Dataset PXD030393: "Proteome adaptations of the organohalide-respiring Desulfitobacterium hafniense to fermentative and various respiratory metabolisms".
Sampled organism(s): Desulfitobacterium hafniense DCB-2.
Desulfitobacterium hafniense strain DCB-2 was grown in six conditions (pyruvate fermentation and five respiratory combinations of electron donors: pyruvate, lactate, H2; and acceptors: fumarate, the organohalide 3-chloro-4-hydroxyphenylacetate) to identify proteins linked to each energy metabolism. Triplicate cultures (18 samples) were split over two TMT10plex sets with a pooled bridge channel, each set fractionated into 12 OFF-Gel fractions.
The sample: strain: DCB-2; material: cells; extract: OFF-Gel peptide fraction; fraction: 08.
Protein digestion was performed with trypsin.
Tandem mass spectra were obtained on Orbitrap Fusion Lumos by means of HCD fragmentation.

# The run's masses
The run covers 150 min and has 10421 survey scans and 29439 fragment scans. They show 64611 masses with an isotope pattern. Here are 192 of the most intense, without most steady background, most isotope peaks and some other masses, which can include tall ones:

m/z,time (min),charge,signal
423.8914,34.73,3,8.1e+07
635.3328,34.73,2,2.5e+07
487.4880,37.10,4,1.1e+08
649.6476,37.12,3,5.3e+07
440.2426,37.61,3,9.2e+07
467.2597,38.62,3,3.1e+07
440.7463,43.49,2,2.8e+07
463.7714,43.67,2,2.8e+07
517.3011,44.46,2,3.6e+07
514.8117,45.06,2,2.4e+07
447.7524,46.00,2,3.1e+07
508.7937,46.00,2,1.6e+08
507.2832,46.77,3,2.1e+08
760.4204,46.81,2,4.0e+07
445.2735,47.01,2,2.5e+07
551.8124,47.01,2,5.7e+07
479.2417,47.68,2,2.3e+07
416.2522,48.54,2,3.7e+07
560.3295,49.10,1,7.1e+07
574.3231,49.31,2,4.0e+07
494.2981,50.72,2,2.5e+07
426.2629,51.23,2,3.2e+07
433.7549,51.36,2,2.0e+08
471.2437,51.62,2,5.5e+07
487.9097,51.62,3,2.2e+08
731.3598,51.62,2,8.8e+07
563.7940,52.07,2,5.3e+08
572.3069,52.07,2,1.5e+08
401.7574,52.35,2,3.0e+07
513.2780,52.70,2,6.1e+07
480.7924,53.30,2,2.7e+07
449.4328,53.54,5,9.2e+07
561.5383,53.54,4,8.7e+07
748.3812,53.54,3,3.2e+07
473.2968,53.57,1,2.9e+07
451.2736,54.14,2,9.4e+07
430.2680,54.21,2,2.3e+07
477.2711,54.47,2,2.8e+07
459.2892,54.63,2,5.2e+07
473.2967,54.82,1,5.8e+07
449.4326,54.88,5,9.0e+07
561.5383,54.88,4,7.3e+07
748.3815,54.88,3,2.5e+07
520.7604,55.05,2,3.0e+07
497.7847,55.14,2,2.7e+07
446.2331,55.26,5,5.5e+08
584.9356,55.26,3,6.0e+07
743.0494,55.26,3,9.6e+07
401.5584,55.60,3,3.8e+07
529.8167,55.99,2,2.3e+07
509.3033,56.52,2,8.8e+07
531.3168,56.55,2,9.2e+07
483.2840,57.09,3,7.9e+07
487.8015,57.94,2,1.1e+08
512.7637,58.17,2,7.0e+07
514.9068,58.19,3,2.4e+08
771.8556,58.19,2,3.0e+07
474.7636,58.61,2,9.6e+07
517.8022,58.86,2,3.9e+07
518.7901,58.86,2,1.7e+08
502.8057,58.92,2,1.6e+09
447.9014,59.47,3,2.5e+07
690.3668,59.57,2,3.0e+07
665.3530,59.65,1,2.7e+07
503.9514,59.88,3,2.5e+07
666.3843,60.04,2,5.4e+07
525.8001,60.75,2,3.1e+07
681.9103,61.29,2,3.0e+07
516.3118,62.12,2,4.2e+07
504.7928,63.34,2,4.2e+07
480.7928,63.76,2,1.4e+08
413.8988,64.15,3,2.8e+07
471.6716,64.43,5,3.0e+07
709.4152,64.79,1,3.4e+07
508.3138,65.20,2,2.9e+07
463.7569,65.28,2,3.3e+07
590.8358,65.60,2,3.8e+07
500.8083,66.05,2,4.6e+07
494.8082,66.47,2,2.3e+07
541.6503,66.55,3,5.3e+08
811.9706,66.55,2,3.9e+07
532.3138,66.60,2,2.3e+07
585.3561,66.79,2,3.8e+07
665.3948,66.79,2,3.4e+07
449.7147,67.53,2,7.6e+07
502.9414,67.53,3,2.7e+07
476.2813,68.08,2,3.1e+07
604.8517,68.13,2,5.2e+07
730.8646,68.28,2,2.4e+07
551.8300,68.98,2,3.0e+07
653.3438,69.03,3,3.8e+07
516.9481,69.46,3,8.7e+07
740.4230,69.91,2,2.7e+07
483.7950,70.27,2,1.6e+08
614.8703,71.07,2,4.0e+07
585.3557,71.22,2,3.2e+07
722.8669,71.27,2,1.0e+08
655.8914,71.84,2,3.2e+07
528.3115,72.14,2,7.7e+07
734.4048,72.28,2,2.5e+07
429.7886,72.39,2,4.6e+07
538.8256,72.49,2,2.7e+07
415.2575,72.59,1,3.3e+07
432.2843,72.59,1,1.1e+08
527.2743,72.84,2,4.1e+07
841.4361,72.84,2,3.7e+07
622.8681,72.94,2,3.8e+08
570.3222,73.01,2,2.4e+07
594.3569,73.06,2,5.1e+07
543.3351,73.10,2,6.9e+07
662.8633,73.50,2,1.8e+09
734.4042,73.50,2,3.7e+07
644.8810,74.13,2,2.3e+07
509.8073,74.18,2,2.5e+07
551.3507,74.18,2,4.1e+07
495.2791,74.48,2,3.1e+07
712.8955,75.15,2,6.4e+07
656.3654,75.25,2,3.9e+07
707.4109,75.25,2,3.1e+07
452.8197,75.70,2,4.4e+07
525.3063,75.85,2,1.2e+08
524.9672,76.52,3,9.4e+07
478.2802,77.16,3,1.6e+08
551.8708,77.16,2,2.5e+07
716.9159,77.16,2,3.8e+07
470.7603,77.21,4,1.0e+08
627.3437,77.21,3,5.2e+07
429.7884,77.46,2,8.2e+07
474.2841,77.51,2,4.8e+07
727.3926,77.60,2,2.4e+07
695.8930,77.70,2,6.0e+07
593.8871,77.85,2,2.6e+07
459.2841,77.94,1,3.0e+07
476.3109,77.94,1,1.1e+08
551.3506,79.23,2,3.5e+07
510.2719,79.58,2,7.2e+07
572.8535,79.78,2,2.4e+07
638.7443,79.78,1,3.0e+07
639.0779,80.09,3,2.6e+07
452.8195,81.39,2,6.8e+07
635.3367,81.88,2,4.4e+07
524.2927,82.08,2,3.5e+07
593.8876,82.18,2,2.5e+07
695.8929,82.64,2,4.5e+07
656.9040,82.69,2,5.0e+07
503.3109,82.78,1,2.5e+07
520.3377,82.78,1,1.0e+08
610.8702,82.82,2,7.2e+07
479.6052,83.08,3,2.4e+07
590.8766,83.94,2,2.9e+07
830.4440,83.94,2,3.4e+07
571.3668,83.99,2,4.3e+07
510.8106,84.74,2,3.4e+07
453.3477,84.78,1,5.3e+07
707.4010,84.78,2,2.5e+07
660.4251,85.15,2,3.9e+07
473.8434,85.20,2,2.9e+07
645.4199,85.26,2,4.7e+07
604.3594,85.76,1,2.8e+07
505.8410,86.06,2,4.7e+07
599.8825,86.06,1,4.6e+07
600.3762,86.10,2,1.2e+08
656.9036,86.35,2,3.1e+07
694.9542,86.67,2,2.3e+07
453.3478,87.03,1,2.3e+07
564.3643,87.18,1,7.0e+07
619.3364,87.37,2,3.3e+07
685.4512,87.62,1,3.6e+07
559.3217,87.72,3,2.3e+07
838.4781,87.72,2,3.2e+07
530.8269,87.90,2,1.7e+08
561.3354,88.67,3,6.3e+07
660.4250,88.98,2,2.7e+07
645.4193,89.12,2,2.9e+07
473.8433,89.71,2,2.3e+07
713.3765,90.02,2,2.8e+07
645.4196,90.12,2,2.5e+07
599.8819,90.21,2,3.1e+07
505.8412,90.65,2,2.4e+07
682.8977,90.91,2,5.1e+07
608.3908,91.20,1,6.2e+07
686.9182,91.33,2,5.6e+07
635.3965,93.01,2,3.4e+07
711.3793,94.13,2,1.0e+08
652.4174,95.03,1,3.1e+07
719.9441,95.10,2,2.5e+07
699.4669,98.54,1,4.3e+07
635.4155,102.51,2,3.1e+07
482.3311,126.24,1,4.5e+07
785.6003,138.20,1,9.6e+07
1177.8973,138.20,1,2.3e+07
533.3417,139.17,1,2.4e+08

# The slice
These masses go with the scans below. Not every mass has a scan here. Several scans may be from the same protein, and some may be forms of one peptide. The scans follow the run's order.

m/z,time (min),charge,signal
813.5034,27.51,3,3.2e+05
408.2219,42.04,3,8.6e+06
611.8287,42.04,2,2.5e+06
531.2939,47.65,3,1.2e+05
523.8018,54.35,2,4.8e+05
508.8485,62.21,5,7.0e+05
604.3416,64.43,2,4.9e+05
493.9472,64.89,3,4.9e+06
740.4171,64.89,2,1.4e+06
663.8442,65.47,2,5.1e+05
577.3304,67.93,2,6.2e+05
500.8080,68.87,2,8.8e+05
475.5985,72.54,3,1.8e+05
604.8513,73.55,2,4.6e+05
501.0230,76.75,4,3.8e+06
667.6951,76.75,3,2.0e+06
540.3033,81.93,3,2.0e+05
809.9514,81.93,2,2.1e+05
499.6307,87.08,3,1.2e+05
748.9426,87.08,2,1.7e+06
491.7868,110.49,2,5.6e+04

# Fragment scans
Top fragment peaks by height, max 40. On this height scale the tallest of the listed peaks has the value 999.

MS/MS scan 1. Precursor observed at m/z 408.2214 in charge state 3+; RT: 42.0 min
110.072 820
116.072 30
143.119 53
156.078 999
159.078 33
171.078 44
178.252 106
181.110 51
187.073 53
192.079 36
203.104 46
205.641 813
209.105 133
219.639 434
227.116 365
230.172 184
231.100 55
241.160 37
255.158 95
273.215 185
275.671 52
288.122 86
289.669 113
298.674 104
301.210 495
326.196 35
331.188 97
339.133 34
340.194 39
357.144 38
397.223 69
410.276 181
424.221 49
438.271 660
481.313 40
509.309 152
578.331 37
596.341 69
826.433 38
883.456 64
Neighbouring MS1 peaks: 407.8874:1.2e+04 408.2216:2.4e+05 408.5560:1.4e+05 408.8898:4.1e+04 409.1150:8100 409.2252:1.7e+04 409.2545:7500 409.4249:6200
Potential peptides: {"[TMT6plex]-AHASTEGIAH": 0.99}
Protein: Phosphoglycerate kinase (pgk, B8FXW2)
Matched peaks: 156.078 is y1, 227.116 is y2, 397.223 is y4, 301.210 is b1, 438.271 is b2, 219.639 is b2^2, 509.309 is b3, 255.158 is b3^2, 596.341 is b4, 298.674 is b4^2, 826.433 is b6, 883.456 is b7, 209.105 is y2-H2O, 578.331 is b4-H2O, 289.669 is b4-H2O^2, 340.194 is b5-H2O^2, 273.215 is a1, 410.276 is a2, 481.313 is a3, 159.078 is int AS, 187.073 is int EG, 203.104 is int TE-CO, 231.100 is int TE, 288.122 is int TEG, 110.072 is immonium H, 230.172 is cleaved tag

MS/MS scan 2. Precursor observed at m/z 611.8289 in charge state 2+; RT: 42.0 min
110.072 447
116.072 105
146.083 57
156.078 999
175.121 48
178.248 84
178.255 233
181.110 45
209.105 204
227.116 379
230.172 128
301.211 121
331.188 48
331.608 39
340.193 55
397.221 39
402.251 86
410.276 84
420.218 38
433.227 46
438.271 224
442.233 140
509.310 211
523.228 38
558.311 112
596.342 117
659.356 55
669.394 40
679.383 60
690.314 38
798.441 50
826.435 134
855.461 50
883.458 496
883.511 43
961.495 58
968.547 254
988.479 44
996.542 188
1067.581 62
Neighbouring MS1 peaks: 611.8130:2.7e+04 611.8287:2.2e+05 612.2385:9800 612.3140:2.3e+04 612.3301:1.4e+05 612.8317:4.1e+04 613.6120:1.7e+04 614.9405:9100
Same neutral mass as scan 1, in a different charge state and at about the same time. Recurring here: that scan's b2, b3, b4, b6, b7, y1, y2 and y4.
Potential peptides: {"[TMT6plex]-AHASTEGIAH": 0.99}
Protein: Phosphoglycerate kinase (pgk, B8FXW2)
Matched peaks: 156.078 is y1, 227.116 is y2, 397.221 is y4, 301.211 is b1, 438.271 is b2, 509.310 is b3, 596.342 is b4, 826.435 is b6, 883.458 is b7, 442.233 is b7^2, 996.542 is b8, 1067.581 is b9, 209.105 is y2-H2O, 679.383 is b5-H2O, 340.193 is b5-H2O^2, 433.227 is b7-H2O^2, 410.276 is a2, 798.441 is a6, 855.461 is a7, 968.547 is a8, 110.072 is immonium H, 230.172 is cleaved tag

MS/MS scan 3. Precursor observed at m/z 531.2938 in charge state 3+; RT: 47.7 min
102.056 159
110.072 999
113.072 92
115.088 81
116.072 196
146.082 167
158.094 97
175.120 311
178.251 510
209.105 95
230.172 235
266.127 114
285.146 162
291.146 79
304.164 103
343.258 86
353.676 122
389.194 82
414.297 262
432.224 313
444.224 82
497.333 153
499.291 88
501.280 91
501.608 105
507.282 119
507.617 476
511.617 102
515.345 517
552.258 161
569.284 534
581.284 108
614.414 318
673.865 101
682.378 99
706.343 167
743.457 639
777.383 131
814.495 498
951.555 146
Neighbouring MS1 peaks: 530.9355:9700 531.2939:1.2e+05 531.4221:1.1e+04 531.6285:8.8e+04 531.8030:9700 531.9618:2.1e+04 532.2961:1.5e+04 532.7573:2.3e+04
Potential peptides: {"[TMT6plex]-IDELIAHHQER at M+2": 0.90}
Protein: Beta-lactamase domain protein (Dhaf_1013, B8FYI6)
Matched peaks: 175.120 is y1, 304.164 is y2, 432.224 is y3, 569.284 is y4, 285.146 is y4^2, 706.343 is y5, 353.676 is y5^2, 777.383 is y6, 389.194 is y6^2, 343.258 is b1, 158.094 is y1-NH3, 552.258 is y4-NH3, 102.056 is immonium E, 110.072 is immonium H, 230.172 is cleaved tag

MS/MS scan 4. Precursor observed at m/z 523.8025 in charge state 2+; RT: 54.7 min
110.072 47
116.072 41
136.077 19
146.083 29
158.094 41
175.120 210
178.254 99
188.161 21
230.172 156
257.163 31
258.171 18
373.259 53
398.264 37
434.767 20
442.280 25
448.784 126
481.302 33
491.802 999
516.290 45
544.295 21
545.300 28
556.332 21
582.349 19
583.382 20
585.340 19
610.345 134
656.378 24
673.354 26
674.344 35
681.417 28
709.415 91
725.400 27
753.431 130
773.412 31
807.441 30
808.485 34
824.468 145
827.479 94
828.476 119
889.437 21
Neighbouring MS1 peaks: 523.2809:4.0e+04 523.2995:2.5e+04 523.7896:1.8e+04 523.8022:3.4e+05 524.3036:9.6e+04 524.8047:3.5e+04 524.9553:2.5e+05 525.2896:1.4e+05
Potential peptides: {"[TMT6plex]-PAM[Oxidation]EVVR": 0.75}
Protein: Valine--tRNA ligase (valS, B8FVG4), if the peptide is right
Matched peaks: 175.120 is y1, 373.259 is y3, 398.264 is b2, 545.300 is b3, 674.344 is b4, 773.412 is b5, 158.094 is y1-NH3, 257.163 is y2-NH3, 585.340 is y5-CH4SO, 656.378 is y6-CH4SO, 481.302 is b3-CH4SO, 610.345 is b4-CH4SO, 709.415 is b5-CH4SO, 808.485 is b6-CH4SO, 491.802 is precursor-CH4SO^2, 230.172 is cleaved tag

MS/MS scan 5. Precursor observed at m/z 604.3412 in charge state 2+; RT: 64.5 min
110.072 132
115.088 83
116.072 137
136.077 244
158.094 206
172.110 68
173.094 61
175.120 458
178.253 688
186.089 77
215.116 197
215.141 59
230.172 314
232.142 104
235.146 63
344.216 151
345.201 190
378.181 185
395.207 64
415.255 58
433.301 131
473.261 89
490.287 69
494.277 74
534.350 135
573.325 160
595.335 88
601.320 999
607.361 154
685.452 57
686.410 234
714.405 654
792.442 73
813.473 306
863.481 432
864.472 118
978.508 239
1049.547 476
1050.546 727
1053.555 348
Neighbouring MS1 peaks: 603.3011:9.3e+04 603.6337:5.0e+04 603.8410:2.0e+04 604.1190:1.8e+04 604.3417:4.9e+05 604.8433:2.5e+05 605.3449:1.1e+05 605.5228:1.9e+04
Potential peptides: {"[TMT6plex]-N[Deamidated]AGQIVYGR": 0.98}
Protein: Flagellar hook protein FlgE (Dhaf_4124, B8FTP1)
Matched peaks: 175.120 is y1, 232.142 is y2, 395.207 is y3, 494.277 is y4, 607.361 is y5, 792.442 is y7, 863.481 is y8, 345.201 is b1, 473.261 is b3, 601.320 is b4, 714.405 is b5, 813.473 is b6, 158.094 is y1-NH3, 215.116 is y2-NH3, 378.181 is y3-NH3, 573.325 is a4, 686.410 is a5, 595.335 is precursor-H2O^2, 186.089 is int GQ, 136.077 is immonium Y, 230.172 is cleaved tag

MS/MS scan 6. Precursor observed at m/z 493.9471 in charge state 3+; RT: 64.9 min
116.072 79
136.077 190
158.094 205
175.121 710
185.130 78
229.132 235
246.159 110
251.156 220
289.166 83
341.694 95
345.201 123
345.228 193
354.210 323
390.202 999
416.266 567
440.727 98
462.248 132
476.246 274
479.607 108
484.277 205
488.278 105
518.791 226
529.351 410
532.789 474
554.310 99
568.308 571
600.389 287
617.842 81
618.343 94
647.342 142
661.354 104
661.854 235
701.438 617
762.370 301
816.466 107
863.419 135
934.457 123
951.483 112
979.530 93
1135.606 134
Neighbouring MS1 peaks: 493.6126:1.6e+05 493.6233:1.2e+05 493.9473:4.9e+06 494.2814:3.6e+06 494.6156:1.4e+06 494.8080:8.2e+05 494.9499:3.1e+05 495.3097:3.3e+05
Potential peptides: {"[TMT6plex]-DRYDTALAVAR": 0.99}
Protein: Ig domain protein (Dhaf_4481, B8FWI4)
Matched peaks: 175.121 is y1, 246.159 is y2, 345.228 is y3, 416.266 is y4, 529.351 is y5, 600.389 is y6, 701.438 is y7, 816.466 is y8, 979.530 is y9, 345.201 is b1, 251.156 is b2^2, 390.202 is b4^2, 440.727 is b5^2, 951.483 is b6, 476.246 is b6^2, 532.789 is b7^2, 1135.606 is b8, 568.308 is b8^2, 617.842 is b9^2, 158.094 is y1-NH3, 229.132 is y2-NH3, 484.277 is b2-NH3, 647.342 is b3-NH3, 762.370 is b4-NH3, 863.419 is b5-NH3, 934.457 is b6-NH3, 185.130 is int AL, 136.077 is immonium Y, 618.343 is b9^2 isotope

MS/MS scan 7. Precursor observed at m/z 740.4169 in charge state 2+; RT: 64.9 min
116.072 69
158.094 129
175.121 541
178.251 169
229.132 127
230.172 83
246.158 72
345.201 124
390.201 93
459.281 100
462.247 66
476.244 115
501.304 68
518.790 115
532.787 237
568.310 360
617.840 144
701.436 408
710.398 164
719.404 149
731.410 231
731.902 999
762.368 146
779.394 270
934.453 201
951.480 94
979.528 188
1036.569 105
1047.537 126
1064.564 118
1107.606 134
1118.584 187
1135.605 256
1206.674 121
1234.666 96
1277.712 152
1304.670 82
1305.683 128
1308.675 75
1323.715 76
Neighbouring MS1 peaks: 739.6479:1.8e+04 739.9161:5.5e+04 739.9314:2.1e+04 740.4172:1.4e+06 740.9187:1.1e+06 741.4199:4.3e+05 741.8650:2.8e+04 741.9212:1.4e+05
Same neutral mass as scan 6, in a different charge state and at about the same time. Shared peaks include that scan's b7^2, b8, b8^2, b9^2, y1, y2, y7 and y9.
Potential peptides: {"[TMT6plex]-DRYDTALAVAR": 0.99}
Protein: Ig domain protein (Dhaf_4481, B8FWI4)
Matched peaks: 175.121 is y1, 246.158 is y2, 701.436 is y7, 979.528 is y9, 345.201 is b1, 501.304 is b2, 779.394 is b4, 951.480 is b6, 476.244 is b6^2, 1064.564 is b7, 532.787 is b7^2, 1135.605 is b8, 568.310 is b8^2, 1234.666 is b9, 617.840 is b9^2, 158.094 is y1-NH3, 229.132 is y2-NH3, 762.368 is b4-NH3, 934.453 is b6-NH3, 1047.537 is b7-NH3, 1118.584 is b8-NH3, 1036.569 is a7, 1107.606 is a8, 1206.674 is a9, 731.410 is precursor-H2O^2, 731.902 is precursor-NH3^2, 230.172 is cleaved tag

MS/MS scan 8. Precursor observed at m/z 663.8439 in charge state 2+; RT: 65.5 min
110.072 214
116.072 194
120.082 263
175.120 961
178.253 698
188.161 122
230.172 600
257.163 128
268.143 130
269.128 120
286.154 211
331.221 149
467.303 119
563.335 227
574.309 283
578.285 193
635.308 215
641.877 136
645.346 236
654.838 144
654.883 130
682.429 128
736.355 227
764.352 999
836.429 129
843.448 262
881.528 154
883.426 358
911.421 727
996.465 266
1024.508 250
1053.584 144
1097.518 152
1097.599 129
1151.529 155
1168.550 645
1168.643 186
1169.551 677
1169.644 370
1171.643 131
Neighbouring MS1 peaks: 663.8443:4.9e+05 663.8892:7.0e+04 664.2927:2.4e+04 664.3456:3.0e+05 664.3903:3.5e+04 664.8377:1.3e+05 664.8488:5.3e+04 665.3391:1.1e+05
Potential peptides: {"[TMT6plex]-TC[Carbamidomethyl]SGEFLQR": 0.99}
Protein: 5-methylthioadenosine/S-adenosylhomocysteine deaminase (mtaD, B8FRL9)
Matched peaks: 175.120 is y1, 563.335 is y4, 836.429 is y7, 996.465 is y8, 331.221 is b1, 578.285 is b3, 635.308 is b4, 764.352 is b5, 911.421 is b6, 1024.508 is b7, 286.154 is y2-NH3, 736.355 is a5, 883.426 is a6, 654.838 is precursor-H2O^2, 120.082 is immonium F, 230.172 is cleaved tag

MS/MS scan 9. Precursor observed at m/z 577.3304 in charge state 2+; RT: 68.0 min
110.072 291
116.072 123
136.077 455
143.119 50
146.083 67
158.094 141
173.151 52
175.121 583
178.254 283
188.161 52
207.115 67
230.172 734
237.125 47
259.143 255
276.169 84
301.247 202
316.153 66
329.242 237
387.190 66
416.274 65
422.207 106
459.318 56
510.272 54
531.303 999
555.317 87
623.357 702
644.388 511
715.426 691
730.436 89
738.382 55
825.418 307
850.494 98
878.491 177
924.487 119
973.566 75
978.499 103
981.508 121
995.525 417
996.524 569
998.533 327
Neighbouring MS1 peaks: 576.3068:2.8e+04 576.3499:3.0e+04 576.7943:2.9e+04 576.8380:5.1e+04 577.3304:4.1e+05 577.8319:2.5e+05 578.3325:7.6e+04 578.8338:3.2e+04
Potential peptides: {"[TMT6plex]-VSDIAYTR": 0.99}
Protein: 4-hydroxy-3-methylbut-2-enyl diphosphate reductase (ispH, B8G2Q3)
Matched peaks: 175.121 is y1, 276.169 is y2, 510.272 is y4, 623.357 is y5, 738.382 is y6, 825.418 is y7, 329.242 is b1, 416.274 is b2, 531.303 is b3, 644.388 is b4, 715.426 is b5, 878.491 is b6, 158.094 is y1-NH3, 259.143 is y2-NH3, 422.207 is y3-NH3, 301.247 is a1, 850.494 is a6, 316.153 is int SDI, 387.190 is int SDIA, 136.077 is immonium Y, 230.172 is cleaved tag

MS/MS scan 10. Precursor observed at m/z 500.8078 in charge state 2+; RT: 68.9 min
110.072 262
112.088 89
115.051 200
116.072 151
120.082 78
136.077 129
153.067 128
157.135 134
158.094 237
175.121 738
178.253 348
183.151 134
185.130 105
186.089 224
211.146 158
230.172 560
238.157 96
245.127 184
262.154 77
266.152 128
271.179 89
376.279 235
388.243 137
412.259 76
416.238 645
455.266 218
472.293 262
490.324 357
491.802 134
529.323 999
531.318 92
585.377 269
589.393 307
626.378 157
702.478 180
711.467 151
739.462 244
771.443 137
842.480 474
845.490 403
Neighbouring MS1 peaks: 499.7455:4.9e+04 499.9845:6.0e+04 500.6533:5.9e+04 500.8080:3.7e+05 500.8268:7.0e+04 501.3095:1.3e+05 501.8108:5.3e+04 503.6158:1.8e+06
Potential peptides: {"[TMT6plex]-GELPLSR": 0.95}
Protein: DNA topoisomerase (Dhaf_3236, B8G1K2)
Matched peaks: 175.121 is y1, 262.154 is y2, 472.293 is y4, 585.377 is y5, 416.238 is b2, 529.323 is b3, 626.378 is b4, 739.462 is b5, 158.094 is y1-NH3, 245.127 is y2-NH3, 455.266 is y4-NH3, 388.243 is a2, 711.467 is a5, 491.802 is precursor-H2O^2, 183.151 is int LP-CO, 211.146 is int LP, 112.088 is immonium R-NH3, 230.172 is cleaved tag

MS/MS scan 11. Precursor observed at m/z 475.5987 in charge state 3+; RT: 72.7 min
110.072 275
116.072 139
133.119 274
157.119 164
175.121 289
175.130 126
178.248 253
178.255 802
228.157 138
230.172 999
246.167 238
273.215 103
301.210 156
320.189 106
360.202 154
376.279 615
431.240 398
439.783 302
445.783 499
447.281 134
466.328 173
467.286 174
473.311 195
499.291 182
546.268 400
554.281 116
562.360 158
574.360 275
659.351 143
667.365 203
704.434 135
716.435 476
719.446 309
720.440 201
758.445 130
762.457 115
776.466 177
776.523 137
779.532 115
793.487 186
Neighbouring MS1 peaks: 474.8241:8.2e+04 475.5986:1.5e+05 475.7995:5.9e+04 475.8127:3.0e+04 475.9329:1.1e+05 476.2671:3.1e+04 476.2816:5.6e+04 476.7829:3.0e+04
Potential peptides: {"VM[Oxidation]IHGLVLDAQGR": 0.80, "VMIH[Oxidation]GLVLDAQGR": 0.20}
Protein: Valine--tRNA ligase (valS, B8FVG4)
Matched peaks for the first candidate: 175.121 is y1, 431.240 is y4, 546.268 is y5, 659.351 is y6, 360.202 is b3, 554.281 is b5, 667.365 is b6, 110.072 is immonium H

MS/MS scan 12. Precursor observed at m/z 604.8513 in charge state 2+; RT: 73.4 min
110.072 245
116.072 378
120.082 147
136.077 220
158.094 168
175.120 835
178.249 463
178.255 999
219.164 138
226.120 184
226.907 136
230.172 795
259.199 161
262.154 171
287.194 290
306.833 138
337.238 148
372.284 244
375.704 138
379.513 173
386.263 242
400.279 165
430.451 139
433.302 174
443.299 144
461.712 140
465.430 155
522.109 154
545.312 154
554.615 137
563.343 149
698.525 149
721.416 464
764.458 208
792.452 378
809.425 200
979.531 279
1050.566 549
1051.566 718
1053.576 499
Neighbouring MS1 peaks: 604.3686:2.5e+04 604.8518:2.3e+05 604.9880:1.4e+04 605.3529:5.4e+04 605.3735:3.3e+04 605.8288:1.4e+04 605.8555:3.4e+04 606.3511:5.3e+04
Potential peptides: {"[TMT6plex]-GIYTGALER": 0.90}
Protein: PAS modulated sigma54 specific transcriptional regulator, Fis family (Dhaf_1727, B8FPV9)
Matched peaks: 175.120 is y1, 545.312 is y5, 809.425 is y7, 287.194 is b1, 400.279 is b2, 563.343 is b3, 721.416 is b5, 792.452 is b6, 158.094 is y1-NH3, 259.199 is a1, 372.284 is a2, 764.458 is a6, 136.077 is immonium Y, 230.172 is cleaved tag

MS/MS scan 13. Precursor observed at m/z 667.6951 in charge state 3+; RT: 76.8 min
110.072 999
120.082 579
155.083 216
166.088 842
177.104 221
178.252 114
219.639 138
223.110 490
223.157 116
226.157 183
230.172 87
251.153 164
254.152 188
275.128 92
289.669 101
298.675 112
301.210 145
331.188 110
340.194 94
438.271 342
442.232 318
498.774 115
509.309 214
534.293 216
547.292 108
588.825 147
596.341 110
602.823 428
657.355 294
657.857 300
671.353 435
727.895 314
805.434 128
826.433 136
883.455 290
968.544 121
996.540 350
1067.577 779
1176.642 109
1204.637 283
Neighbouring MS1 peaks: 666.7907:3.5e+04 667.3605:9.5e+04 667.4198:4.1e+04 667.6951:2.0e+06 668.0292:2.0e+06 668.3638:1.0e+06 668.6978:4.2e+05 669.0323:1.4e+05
Compared with scan 2, this peptide measures about 778.42 Da heavier. The peaks in common include scan 2's b2, b3, b4, b6, b7, b7^2, b8 and b9.
Potential peptides: {"[TMT6plex]-AHASTEGIAHHLPGVAGF": 0.99}
Protein: Phosphoglycerate kinase (pgk, B8FXW2)
Matched peaks: 166.088 is y1, 223.110 is y2, 547.292 is y6, 301.210 is b1, 438.271 is b2, 219.639 is b2^2, 509.309 is b3, 596.341 is b4, 298.675 is b4^2, 826.433 is b6, 883.455 is b7, 442.232 is b7^2, 996.540 is b8, 498.774 is b8^2, 1067.577 is b9, 534.293 is b9^2, 1204.637 is b10, 602.823 is b10^2, 671.353 is b11^2, 727.895 is b12^2, 289.669 is b4-H2O^2, 340.194 is b5-H2O^2, 968.544 is a8, 1176.642 is a10, 155.083 is int PG, 223.157 is int HL-CO, 251.153 is int HL, 254.152 is int PGV, 275.128 is int HH, 110.072 is immonium H, 120.082 is immonium F, 230.172 is cleaved tag

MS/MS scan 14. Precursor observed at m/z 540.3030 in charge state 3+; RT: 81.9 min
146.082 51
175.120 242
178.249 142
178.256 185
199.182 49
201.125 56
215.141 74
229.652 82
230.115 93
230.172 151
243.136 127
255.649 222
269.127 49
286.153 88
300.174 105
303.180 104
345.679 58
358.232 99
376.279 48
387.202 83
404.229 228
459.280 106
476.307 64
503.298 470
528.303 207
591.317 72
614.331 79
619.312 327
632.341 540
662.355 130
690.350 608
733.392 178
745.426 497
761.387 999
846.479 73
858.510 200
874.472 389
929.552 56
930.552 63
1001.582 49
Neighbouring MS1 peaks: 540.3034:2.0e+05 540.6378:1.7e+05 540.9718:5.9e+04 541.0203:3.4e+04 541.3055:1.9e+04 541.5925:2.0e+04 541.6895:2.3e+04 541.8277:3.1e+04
Potential peptides: {"[TMT6plex]-QTC[Carbamidomethyl]AALLEVTQR": 0.99}
Protein: Radical SAM domain protein (Dhaf_3141, B8G0A3)
Matched peaks: 175.120 is y1, 303.180 is y2, 404.229 is y3, 503.298 is y4, 632.341 is y5, 745.426 is y6, 858.510 is y7, 929.552 is y8, 358.232 is b1, 459.280 is b2, 619.312 is b3, 690.350 is b4, 761.387 is b5, 874.472 is b6, 286.153 is y2-NH3, 387.202 is y3-NH3, 614.331 is y5-H2O, 591.317 is a3, 662.355 is a4, 733.392 is a5, 846.479 is a6, 201.125 is int VT, 215.141 is int LE-CO, 230.115 is int TQ, 243.136 is int LE, 230.172 is cleaved tag, 930.552 is y8 isotope

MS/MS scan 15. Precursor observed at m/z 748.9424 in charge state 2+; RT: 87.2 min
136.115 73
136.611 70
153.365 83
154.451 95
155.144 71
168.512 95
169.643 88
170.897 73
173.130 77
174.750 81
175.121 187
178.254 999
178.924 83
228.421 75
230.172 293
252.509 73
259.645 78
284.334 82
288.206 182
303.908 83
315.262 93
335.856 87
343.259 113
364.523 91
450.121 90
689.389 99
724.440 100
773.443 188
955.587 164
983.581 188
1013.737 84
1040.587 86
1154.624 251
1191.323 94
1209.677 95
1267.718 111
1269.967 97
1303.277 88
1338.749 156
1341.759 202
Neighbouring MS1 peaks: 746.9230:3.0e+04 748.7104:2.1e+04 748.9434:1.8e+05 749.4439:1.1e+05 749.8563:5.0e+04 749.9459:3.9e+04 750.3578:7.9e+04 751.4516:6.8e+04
Potential peptides: {"[TMT6plex]-LNSGTAPIPELR": 0.99}
Protein: 5-methylthioadenosine/S-adenosylhomocysteine deaminase (mtaD, B8FRL9)
Matched peaks: 175.121 is y1, 288.206 is y2, 724.440 is y6, 1040.587 is y10, 1154.624 is y11, 343.259 is b1, 773.443 is b6, 983.581 is b8, 1209.677 is b10, 315.262 is a1, 955.587 is a8, 230.172 is cleaved tag

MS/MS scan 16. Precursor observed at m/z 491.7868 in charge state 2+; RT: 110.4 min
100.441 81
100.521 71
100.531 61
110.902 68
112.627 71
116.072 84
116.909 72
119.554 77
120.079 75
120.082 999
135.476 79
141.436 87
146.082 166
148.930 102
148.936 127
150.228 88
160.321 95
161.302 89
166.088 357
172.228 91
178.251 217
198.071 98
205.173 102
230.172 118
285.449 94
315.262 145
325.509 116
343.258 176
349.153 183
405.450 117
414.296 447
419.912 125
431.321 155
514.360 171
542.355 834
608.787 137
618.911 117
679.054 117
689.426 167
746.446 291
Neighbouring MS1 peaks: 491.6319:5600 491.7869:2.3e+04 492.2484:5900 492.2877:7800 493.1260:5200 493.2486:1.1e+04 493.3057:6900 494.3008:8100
Potential peptides: {"[TMT6plex]-LAQFGAF": 0.98}
Protein: 4-hydroxy-3-methylbut-2-enyl diphosphate reductase (ispH, B8G2Q3)
Matched peaks: 166.088 is y1, 343.258 is b1, 414.296 is b2, 542.355 is b3, 689.426 is b4, 746.446 is b5, 315.262 is a1, 514.360 is a3, 120.082 is immonium F, 230.172 is cleaved tag

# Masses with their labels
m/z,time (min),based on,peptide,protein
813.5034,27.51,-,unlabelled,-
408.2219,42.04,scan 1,[TMT6plex]-AHASTEGIAH,pgk
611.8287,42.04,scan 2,[TMT6plex]-AHASTEGIAH,pgk
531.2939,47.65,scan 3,[TMT6plex]-IDELIAHHQER at M+2,Beta-lactamase domain protein (B8FYI6)
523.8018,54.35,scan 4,[TMT6plex]-PAM[Oxidation]EVVR (uncertain),"valS, if the peptide is right"
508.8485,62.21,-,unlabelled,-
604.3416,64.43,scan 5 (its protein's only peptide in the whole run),[TMT6plex]-N[Deamidated]AGQIVYGR,Flagellar hook protein FlgE (B8FTP1) (rests on one peptide)
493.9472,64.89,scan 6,[TMT6plex]-DRYDTALAVAR,Ig domain protein (B8FWI4)
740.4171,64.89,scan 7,[TMT6plex]-DRYDTALAVAR,Ig domain protein (B8FWI4)
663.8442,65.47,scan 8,[TMT6plex]-TC[Carbamidomethyl]SGEFLQR,mtaD
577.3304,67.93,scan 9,[TMT6plex]-VSDIAYTR,ispH
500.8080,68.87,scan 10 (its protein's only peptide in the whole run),[TMT6plex]-GELPLSR,DNA topoisomerase (B8G1K2) (rests on one peptide)
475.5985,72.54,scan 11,VM[Oxidation]IHGLVLDAQGR (site uncertain),valS
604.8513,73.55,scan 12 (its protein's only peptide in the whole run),[TMT6plex]-GIYTGALER,"PAS modulated sigma54 specific transcriptional regulator, Fis family (B8FPV9) (rests on one peptide)"
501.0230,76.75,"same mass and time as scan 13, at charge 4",[TMT6plex]-AHASTEGIAHHLPGVAGF,pgk
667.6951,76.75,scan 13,[TMT6plex]-AHASTEGIAHHLPGVAGF,pgk
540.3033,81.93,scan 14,[TMT6plex]-QTC[Carbamidomethyl]AALLEVTQR,Radical SAM domain protein (B8G0A3)
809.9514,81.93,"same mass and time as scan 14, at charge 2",[TMT6plex]-QTC[Carbamidomethyl]AALLEVTQR,Radical SAM domain protein (B8G0A3)
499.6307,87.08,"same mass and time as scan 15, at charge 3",[TMT6plex]-LNSGTAPIPELR,mtaD
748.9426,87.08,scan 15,[TMT6plex]-LNSGTAPIPELR,mtaD
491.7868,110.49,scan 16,[TMT6plex]-LAQFGAF,ispH

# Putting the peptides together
- Scans 1, 2 and 13: 2 peptides of Phosphoglycerate kinase (pgk, B8FXW2). These scans cover residues 154-171 of its 395 residues.
- Scans 8 and 15: 2 peptides of 5-methylthioadenosine/S-adenosylhomocysteine deaminase (mtaD, B8FRL9). These scans cover residues 189-197 and 278-289 of its 431 residues.
- Scans 9 and 16: 2 peptides of 4-hydroxy-3-methylbut-2-enyl diphosphate reductase (ispH, B8G2Q3). These scans cover residues 481-487 and 499-506 of its 661 residues.